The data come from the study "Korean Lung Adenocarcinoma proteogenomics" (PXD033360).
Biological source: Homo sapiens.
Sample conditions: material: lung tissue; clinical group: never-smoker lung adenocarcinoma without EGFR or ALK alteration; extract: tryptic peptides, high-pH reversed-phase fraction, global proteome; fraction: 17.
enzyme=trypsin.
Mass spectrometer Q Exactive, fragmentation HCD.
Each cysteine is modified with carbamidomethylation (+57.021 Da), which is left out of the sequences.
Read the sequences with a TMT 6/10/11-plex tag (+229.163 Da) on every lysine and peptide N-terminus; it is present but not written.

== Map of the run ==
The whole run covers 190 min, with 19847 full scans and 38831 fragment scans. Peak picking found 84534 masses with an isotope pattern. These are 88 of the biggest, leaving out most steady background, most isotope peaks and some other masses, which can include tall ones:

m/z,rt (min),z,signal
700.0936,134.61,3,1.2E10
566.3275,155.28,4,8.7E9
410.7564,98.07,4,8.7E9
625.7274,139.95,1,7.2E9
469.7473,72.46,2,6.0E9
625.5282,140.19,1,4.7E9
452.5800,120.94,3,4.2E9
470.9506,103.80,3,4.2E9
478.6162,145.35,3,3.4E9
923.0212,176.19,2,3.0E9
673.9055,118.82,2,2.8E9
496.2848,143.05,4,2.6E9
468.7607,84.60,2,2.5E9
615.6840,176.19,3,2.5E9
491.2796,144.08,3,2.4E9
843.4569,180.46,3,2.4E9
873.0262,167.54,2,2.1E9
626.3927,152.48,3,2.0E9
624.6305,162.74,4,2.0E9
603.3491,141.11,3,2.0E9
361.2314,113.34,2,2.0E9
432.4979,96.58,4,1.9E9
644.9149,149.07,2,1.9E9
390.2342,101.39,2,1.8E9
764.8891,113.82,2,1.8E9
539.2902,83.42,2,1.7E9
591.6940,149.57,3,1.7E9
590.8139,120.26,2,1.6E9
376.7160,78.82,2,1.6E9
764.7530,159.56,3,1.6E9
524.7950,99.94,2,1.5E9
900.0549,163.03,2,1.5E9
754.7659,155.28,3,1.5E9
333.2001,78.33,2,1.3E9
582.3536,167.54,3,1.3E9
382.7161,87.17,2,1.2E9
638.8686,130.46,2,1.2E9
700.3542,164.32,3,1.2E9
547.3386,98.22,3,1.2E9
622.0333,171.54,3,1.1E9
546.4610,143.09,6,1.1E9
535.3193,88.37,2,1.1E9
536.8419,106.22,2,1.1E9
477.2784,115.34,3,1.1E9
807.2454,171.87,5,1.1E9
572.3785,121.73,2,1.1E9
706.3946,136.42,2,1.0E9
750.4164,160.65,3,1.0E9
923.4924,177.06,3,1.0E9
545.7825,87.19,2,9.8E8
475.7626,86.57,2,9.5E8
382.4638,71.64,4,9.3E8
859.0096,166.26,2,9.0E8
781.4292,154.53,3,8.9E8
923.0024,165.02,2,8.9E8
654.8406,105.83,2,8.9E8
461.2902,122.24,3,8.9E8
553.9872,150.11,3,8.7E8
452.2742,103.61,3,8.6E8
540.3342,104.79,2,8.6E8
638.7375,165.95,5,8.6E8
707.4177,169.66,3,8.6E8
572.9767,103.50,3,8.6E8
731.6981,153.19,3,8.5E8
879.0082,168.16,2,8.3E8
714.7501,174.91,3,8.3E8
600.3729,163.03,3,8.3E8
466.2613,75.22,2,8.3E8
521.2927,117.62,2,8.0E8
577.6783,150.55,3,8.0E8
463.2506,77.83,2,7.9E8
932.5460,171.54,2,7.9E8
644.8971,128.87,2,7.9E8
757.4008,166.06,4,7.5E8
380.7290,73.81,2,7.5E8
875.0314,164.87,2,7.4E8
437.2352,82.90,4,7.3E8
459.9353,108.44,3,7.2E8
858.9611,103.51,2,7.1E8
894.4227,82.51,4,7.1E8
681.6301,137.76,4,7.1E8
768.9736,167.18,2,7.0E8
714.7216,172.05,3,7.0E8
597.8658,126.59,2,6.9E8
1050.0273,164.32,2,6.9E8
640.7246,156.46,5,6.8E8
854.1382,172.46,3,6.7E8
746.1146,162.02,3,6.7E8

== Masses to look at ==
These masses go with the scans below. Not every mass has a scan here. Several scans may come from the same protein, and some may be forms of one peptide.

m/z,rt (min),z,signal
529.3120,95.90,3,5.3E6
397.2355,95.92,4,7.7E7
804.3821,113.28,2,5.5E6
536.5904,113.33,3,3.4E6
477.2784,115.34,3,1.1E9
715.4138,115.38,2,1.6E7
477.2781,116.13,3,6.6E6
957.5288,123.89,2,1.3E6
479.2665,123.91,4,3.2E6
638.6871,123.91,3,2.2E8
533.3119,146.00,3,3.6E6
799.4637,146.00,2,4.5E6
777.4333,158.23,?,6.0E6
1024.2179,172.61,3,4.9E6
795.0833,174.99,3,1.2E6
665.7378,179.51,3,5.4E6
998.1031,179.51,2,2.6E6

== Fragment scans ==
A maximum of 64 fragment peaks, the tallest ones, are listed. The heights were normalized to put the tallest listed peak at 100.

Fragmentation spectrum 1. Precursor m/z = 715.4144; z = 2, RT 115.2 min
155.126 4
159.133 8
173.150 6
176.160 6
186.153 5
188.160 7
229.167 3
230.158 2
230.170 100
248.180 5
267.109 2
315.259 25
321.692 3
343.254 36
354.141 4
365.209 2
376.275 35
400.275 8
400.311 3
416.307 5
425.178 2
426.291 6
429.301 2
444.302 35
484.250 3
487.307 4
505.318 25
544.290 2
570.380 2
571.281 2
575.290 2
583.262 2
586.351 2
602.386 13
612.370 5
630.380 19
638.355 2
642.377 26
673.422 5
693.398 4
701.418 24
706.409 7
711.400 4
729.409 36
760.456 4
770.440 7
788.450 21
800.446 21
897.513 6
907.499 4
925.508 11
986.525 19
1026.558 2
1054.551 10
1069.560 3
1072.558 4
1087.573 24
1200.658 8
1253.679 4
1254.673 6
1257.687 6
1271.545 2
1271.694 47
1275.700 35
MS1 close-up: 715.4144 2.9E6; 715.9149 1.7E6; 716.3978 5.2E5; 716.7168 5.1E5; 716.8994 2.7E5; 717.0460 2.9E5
Ion assignments:
m/z 376.28: y1
m/z 505.32: y2
m/z 642.38: y3
m/z 729.41: y4
m/z 365.21: y4^2
m/z 800.45: y5
m/z 986.53: y6
m/z 1087.57: y7
m/z 544.29: y7^2
m/z 343.25: b1
m/z 444.30: b2
m/z 630.38: b3
m/z 701.42: b4
m/z 788.45: b5
m/z 925.51: b6
m/z 1054.55: b7
m/z 487.31: y2-H2O
m/z 711.40: y4-H2O
m/z 1069.56: y7-H2O
m/z 426.29: b2-H2O
m/z 612.37: b3-H2O
m/z 770.44: b5-H2O
m/z 907.50: b6-H2O
m/z 315.26: a1
m/z 416.31: a2
m/z 602.39: a3
m/z 673.42: a4
m/z 760.46: a5
m/z 897.51: a6
m/z 1026.56: a7
m/z 706.41: prec-H2O^2
m/z 267.11: internal HE
m/z 354.14: internal SHE
m/z 425.18: internal ASHE
m/z 230.17: intact tag
Assignment: LTWASHEK [0.99]

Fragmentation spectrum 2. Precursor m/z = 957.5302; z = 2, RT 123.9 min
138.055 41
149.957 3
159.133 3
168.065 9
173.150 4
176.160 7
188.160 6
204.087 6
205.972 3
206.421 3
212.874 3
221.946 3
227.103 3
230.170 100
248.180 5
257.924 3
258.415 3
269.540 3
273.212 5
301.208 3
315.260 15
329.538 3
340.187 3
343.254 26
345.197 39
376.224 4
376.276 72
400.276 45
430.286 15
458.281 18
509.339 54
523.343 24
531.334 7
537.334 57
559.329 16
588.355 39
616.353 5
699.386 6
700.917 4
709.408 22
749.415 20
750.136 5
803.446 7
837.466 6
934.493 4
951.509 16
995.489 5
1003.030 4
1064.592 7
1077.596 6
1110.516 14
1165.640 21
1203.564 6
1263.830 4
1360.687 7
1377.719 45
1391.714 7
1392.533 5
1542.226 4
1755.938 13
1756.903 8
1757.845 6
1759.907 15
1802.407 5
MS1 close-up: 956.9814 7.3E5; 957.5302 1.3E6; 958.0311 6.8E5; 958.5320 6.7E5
Ion assignments:
m/z 376.28: y1
m/z 523.34: y2
m/z 709.41: y4
m/z 837.47: y5
m/z 951.51: y6
m/z 1064.59: y7
m/z 1165.64: y8
m/z 1377.72: y10
m/z 343.25: b1
m/z 400.28: b2
m/z 537.33: b3
m/z 749.42: b5
m/z 1077.60: b8
m/z 1391.71: b11
m/z 1360.69: y10-NH3
m/z 315.26: a1
m/z 509.34: a3
m/z 230.17: intact tag
Assignment: LGHPDTLNQGEFK [0.99]

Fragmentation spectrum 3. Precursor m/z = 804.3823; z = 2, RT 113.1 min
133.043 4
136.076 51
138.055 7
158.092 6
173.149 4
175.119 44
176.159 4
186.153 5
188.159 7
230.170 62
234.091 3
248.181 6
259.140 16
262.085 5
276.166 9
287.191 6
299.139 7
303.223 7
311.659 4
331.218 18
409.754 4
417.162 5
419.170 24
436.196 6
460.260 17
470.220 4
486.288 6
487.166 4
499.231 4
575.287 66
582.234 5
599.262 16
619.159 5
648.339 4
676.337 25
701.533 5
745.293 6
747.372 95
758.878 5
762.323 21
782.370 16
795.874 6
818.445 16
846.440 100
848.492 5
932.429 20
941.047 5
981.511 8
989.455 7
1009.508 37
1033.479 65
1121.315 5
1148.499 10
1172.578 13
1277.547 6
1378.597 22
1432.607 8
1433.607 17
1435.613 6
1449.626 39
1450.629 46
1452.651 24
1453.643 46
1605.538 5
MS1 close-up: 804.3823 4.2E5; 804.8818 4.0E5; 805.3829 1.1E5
Ion assignments:
m/z 175.12: y1
m/z 276.17: y2
m/z 436.20: y3
m/z 599.26: y4
m/z 762.32: y5
m/z 932.43: y7
m/z 1033.48: y8
m/z 1148.50: y9
m/z 1277.55: y10
m/z 331.22: b1
m/z 460.26: b2
m/z 575.29: b3
m/z 676.34: b4
m/z 747.37: b5
m/z 846.44: b6
m/z 1009.51: b7
m/z 158.09: y1-NH3
m/z 259.14: y2-NH3
m/z 419.17: y3-NH3
m/z 582.23: y4-NH3
m/z 745.29: y5-NH3
m/z 303.22: a1
m/z 648.34: a4
m/z 818.45: a6
m/z 981.51: a7
m/z 795.87: prec-NH3^2
m/z 234.09: internal CT-CO
m/z 262.09: internal CT
m/z 417.16: internal EDTA
m/z 487.17: internal YYC
m/z 133.04: C(cam) immonium
m/z 136.08: Y immonium
m/z 230.17: intact tag
Assignment: TEDTAVYYCTR [0.99]

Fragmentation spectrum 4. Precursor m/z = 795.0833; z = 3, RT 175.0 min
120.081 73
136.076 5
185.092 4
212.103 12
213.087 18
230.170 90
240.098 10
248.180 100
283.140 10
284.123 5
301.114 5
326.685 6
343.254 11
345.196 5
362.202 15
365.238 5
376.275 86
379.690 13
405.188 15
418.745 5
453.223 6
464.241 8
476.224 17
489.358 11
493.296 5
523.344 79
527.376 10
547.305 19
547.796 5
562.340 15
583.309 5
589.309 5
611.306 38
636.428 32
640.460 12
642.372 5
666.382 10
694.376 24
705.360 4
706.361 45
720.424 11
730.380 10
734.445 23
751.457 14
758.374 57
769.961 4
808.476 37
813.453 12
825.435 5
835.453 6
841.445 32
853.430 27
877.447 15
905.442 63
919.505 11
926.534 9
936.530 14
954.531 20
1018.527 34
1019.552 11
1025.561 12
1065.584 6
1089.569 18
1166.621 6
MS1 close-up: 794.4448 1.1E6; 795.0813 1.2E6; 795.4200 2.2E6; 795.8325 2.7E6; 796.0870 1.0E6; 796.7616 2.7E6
Ion assignments:
m/z 376.28: y1
m/z 523.34: y2
m/z 636.43: y3
m/z 751.46: y4
m/z 808.48: y5
m/z 936.53: y6
m/z 1065.58: y7
m/z 1166.62: y8
m/z 464.24: b2
m/z 611.31: b3
m/z 758.37: b4
m/z 905.44: b5
m/z 1018.53: b6
m/z 1089.57: b7
m/z 919.51: y6-NH3
m/z 547.31: b3-CH4SO
m/z 694.38: b4-CH4SO
m/z 841.45: b5-CH4SO
m/z 954.53: b6-CH4SO
m/z 1025.56: b7-CH4SO
m/z 583.31: a3
m/z 730.38: a4
m/z 877.45: a5
m/z 301.11: internal QGD
m/z 120.08: F immonium
m/z 230.17: intact tag
Assignment: SM[+15.9949]FFFLAQTEQGDIFK [0.99]

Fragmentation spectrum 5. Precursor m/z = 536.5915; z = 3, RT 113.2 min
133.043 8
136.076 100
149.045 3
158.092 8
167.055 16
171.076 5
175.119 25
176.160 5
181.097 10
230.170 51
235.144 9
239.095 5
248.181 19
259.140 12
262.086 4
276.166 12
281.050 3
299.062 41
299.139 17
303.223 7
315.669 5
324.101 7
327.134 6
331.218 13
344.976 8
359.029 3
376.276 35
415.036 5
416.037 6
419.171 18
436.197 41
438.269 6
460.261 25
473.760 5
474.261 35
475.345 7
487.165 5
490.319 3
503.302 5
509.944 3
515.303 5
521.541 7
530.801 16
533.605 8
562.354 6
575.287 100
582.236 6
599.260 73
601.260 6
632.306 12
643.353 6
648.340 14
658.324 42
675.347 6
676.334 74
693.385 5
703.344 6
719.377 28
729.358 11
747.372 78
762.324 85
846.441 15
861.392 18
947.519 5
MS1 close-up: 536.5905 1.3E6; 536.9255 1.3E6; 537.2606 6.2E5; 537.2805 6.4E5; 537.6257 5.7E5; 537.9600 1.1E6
Same neutral mass as scan 3, in a different charge state and at about the same time. Recurring here: scan 3's b4, b5, b6, y1, y2, y3, y4 and y5.
Ion assignments:
m/z 175.12: y1
m/z 276.17: y2
m/z 436.20: y3
m/z 599.26: y4
m/z 762.32: y5
m/z 861.39: y6
m/z 331.22: b1
m/z 460.26: b2
m/z 575.29: b3
m/z 676.33: b4
m/z 747.37: b5
m/z 846.44: b6
m/z 158.09: y1-NH3
m/z 259.14: y2-NH3
m/z 419.17: y3-NH3
m/z 582.24: y4-NH3
m/z 658.32: b4-H2O
m/z 729.36: b5-H2O
m/z 303.22: a1
m/z 648.34: a4
m/z 719.38: a5
m/z 262.09: internal CT
m/z 299.14: internal YY-CO
m/z 324.10: internal YC
m/z 327.13: internal YY
m/z 487.17: internal YYC
m/z 133.04: C(cam) immonium
m/z 136.08: Y immonium
m/z 230.17: intact tag
Assignment: TEDTAVYYCTR [0.99]

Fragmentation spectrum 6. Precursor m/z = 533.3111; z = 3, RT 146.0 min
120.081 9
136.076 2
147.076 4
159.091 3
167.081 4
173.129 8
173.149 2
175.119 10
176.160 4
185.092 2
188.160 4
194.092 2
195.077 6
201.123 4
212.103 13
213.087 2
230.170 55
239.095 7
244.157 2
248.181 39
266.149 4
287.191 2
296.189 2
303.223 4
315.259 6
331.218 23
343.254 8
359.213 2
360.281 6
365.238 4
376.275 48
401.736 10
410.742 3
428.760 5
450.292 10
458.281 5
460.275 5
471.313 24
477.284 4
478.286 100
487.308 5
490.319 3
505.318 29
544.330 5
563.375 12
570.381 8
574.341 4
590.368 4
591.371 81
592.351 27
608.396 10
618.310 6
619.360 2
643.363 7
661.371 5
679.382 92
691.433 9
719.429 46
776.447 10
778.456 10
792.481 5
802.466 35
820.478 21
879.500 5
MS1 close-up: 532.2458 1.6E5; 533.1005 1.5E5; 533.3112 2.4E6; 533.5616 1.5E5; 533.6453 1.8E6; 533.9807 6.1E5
Ion assignments:
m/z 376.28: y1
m/z 505.32: y2
m/z 592.35: y3
m/z 679.38: y4
m/z 778.46: y5
m/z 879.50: y6
m/z 331.22: b1
m/z 478.29: b2
m/z 591.37: b3
m/z 719.43: b4
m/z 820.48: b5
m/z 487.31: y2-H2O
m/z 244.16: y2-H2O^2
m/z 574.34: y3-H2O
m/z 661.37: y4-H2O
m/z 460.28: b2-H2O
m/z 802.47: b5-H2O
m/z 303.22: a1
m/z 450.29: a2
m/z 563.38: a3
m/z 691.43: a4
m/z 792.48: a5
m/z 173.13: internal TV-CO
m/z 201.12: internal TV
m/z 120.08: F immonium
m/z 230.17: intact tag
Assignment: TFLQTVSSEK [0.99]

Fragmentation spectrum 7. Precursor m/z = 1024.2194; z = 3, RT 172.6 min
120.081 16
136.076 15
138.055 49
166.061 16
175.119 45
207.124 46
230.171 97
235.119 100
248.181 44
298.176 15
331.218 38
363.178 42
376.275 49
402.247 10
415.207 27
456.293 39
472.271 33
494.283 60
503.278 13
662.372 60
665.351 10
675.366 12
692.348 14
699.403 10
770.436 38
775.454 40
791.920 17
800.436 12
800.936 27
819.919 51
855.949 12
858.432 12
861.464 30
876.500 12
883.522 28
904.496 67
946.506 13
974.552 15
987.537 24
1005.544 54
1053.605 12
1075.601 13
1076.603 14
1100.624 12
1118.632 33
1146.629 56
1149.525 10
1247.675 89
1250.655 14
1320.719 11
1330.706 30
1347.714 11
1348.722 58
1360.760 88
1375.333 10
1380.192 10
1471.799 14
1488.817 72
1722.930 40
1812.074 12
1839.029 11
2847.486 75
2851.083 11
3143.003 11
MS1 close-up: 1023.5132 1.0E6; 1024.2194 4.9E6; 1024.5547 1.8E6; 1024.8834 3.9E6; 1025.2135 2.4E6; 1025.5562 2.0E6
Ion assignments:
m/z 175.12: y1
m/z 402.25: y4
m/z 861.46: y8
m/z 974.55: y9
m/z 1075.60: y10
m/z 1146.63: y11
m/z 1247.68: y12
m/z 1360.76: y13
m/z 1488.82: y14
m/z 1722.93: y16
m/z 331.22: b1
m/z 494.28: b2
m/z 662.37: b4
m/z 775.45: b5
m/z 904.50: b6
m/z 1005.54: b7
m/z 1118.63: b8
m/z 1348.72: b10
m/z 791.92: b12^2
m/z 855.95: b13^2
m/z 1471.80: y14-NH3
m/z 987.54: b7-H2O
m/z 1100.62: b8-H2O
m/z 1330.71: b10-H2O
m/z 876.50: a6
m/z 1320.72: a10
m/z 207.12: internal PH-CO
m/z 235.12: internal PH
m/z 363.18: internal PHQ
m/z 136.08: Y immonium
m/z 230.17: intact tag
m/z 1076.60: y10 M+1
Assignment: TYPALETLTEPHQLTATLSCVIGVAR [0.99]

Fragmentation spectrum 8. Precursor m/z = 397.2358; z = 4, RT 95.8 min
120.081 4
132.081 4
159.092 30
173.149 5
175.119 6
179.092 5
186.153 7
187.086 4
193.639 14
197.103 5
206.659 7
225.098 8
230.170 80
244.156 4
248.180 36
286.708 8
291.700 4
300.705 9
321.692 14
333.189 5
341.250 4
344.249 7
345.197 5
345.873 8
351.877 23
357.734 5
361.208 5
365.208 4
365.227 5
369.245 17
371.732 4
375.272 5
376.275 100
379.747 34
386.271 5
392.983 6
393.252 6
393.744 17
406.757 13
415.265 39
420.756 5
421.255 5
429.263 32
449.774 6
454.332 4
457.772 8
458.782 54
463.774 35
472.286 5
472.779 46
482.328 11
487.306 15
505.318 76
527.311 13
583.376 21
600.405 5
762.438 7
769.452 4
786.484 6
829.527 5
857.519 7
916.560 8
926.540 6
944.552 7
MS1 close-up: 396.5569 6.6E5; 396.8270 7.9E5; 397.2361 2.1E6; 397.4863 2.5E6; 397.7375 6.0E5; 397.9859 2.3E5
Relative to scan 1, the neutral mass is about 156.10 Da heavier. Recurring here: that scan's y1, y2 and y4^2. Moved by the same mass: that scan's b2 to 600.41 (b3 here), b3 to 786.48 (b4 here), b4 to 857.52 (b5 here), b5 to 944.55 (b6 here).
Ion assignments:
m/z 376.28: y1
m/z 505.32: y2
m/z 321.69: y3^2
m/z 365.21: y4^2
m/z 386.27: b1
m/z 193.64: b1^2
m/z 600.41: b3
m/z 300.71: b3^2
m/z 786.48: b4
m/z 393.74: b4^2
m/z 857.52: b5
m/z 429.26: b5^2
m/z 944.55: b6
m/z 472.78: b6^2
m/z 361.21: b7^3
m/z 487.31: y2-H2O
m/z 244.16: y2-H2O^2
m/z 482.33: b2-NH3
m/z 583.38: b3-NH3
m/z 291.70: b3-H2O^2
m/z 769.45: b4-NH3
m/z 926.54: b6-H2O
m/z 463.77: b6-H2O^2
m/z 829.53: a5
m/z 916.56: a6
m/z 392.98: prec-NH3^4
m/z 197.10: internal SH-CO
m/z 225.10: internal SH
m/z 159.09: W immonium
m/z 230.17: intact tag
Assignment: RLTWASHEK [0.99]

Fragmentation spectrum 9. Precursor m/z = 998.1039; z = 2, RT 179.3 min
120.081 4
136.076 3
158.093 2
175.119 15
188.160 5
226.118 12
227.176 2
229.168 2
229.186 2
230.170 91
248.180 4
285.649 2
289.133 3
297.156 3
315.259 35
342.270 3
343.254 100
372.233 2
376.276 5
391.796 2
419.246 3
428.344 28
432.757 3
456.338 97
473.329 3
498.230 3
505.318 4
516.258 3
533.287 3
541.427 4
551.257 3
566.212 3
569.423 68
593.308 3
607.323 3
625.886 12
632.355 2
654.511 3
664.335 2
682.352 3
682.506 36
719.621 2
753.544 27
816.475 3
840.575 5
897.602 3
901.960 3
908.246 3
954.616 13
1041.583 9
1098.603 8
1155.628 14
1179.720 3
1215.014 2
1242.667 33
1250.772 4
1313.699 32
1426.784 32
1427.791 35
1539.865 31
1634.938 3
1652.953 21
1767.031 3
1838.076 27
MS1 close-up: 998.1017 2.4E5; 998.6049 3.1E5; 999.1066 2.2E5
Ion assignments:
m/z 175.12: y1
m/z 419.25: y3
m/z 533.29: y4
m/z 632.36: y5
m/z 816.48: y7
m/z 1041.58: y9
m/z 1098.60: y10
m/z 1155.63: y11
m/z 1242.67: y12
m/z 1313.70: y13
m/z 1426.78: y14
m/z 1539.87: y15
m/z 1652.95: y16
m/z 343.25: b1
m/z 456.34: b2
m/z 569.42: b3
m/z 682.51: b4
m/z 753.54: b5
m/z 840.58: b6
m/z 897.60: b7
m/z 954.62: b8
m/z 1179.72: b10
m/z 1250.77: b11
m/z 158.09: y1-NH3
m/z 289.13: y2-NH3
m/z 516.26: y4-NH3
m/z 1634.94: y16-H2O
m/z 315.26: a1
m/z 428.34: a2
m/z 541.43: a3
m/z 654.51: a4
m/z 226.12: internal PQ
m/z 227.18: internal II
m/z 297.16: internal PQA
m/z 230.17: intact tag
m/z 1427.79: y14 M+1
Assignment: LIILASGGPQALVNIMR [0.99]

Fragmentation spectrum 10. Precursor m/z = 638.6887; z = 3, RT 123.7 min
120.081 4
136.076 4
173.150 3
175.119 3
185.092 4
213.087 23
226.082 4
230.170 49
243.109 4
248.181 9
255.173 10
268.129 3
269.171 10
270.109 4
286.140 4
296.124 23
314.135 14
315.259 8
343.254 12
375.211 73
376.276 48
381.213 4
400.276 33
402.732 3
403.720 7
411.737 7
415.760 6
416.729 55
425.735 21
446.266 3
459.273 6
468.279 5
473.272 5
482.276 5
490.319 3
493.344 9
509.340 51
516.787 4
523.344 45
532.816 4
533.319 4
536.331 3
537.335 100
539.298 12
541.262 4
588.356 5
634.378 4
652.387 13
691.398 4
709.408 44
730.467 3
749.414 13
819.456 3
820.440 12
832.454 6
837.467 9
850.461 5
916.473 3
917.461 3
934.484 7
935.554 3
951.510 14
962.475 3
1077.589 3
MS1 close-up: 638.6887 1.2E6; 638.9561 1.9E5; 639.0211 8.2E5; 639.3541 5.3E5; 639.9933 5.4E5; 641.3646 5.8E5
Same neutral mass as scan 2, in a different charge state and at about the same time. Recurring here: scan 2's b3, b5, b8, y1, y2, y4, y5 and y6.
Ion assignments:
m/z 376.28: y1
m/z 523.34: y2
m/z 652.39: y3
m/z 709.41: y4
m/z 837.47: y5
m/z 951.51: y6
m/z 343.25: b1
m/z 400.28: b2
m/z 537.34: b3
m/z 269.17: b3^2
m/z 749.41: b5
m/z 375.21: b5^2
m/z 850.46: b6
m/z 425.74: b6^2
m/z 482.28: b7^2
m/z 1077.59: b8
m/z 539.30: b8^2
m/z 634.38: y3-H2O
m/z 691.40: y4-H2O
m/z 819.46: y5-H2O
m/z 820.44: y5-NH3
m/z 934.48: y6-NH3
m/z 832.45: b6-H2O
m/z 416.73: b6-H2O^2
m/z 473.27: b7-H2O^2
m/z 315.26: a1
m/z 509.34: a3
m/z 185.09: internal PD-CO
m/z 213.09: internal PD
m/z 243.11: internal NQ
m/z 296.12: internal PDT-H2O
m/z 314.14: internal PDT
m/z 541.26: internal PDTLN
m/z 120.08: F immonium
m/z 230.17: intact tag
Assignment: LGHPDTLNQGEFK [0.99]

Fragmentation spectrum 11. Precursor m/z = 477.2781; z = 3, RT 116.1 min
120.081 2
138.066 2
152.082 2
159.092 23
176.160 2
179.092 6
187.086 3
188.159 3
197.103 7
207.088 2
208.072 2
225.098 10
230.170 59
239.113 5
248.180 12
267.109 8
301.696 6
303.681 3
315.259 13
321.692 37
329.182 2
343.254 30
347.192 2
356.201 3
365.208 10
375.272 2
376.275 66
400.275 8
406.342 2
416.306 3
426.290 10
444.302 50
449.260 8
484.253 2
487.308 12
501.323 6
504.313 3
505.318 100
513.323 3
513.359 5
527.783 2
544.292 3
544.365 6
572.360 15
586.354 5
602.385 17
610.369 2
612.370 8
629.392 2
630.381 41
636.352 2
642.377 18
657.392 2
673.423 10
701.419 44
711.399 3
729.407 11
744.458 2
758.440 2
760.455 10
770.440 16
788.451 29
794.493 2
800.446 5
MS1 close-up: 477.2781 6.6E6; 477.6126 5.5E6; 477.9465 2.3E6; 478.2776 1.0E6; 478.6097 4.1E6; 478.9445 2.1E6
Same neutral mass as scan 1, in a different charge state. The peaks in common include that scan's b5, y1, y2, y3, y4, y4^2, y5 and y7^2.
Ion assignments:
m/z 376.28: y1
m/z 505.32: y2
m/z 642.38: y3
m/z 321.69: y3^2
m/z 729.41: y4
m/z 365.21: y4^2
m/z 800.45: y5
m/z 544.29: y7^2
m/z 343.25: b1
m/z 444.30: b2
m/z 630.38: b3
m/z 701.42: b4
m/z 788.45: b5
m/z 527.78: b7^2
m/z 487.31: y2-H2O
m/z 711.40: y4-H2O
m/z 356.20: y4-H2O^2
m/z 426.29: b2-H2O
m/z 612.37: b3-H2O
m/z 770.44: b5-H2O
m/z 315.26: a1
m/z 416.31: a2
m/z 602.39: a3
m/z 673.42: a4
m/z 760.46: a5
m/z 197.10: internal SH-CO
m/z 207.09: internal SH-H2O
m/z 225.10: internal SH
m/z 239.11: internal HE-CO
m/z 267.11: internal HE
m/z 159.09: W immonium
m/z 230.17: intact tag
Assignment: LTWASHEK [0.99]

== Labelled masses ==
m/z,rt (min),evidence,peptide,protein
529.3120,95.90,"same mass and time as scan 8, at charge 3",RLTWASHEK,S100A9
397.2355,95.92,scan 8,RLTWASHEK,S100A9
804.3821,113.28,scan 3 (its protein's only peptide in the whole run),TEDTAVYYCTR,IGHV3-49 (or a close relative) (rests on one peptide)
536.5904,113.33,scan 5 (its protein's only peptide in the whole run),TEDTAVYYCTR,IGHV3-49 (or a close relative) (rests on one peptide)
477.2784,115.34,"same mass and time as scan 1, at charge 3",LTWASHEK,S100A9
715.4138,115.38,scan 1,LTWASHEK,S100A9
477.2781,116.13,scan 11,LTWASHEK,S100A9
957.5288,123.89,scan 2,LGHPDTLNQGEFK,S100A9
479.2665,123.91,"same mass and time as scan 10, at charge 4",LGHPDTLNQGEFK,S100A9
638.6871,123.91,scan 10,LGHPDTLNQGEFK,S100A9
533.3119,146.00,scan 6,TFLQTVSSEK,MRPL53
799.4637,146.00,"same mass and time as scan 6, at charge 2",TFLQTVSSEK,MRPL53
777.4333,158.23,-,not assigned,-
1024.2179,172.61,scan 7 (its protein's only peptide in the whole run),TYPALETLTEPHQLTATLSCVIGVAR,PSME4 (rests on one peptide)
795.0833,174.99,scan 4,SM[+15.9949]FFFLAQTEQGDIFK,SF3B3
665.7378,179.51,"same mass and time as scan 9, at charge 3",LIILASGGPQALVNIMR,CTNNB1
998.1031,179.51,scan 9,LIILASGGPQALVNIMR,CTNNB1

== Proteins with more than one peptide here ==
- Scans 1, 2, 8, 10 and 11: 3 peptides of Protein S100-A9 (S100A9, P06702). These scans cover residues 26-38 and 85-93 of its 114 residues.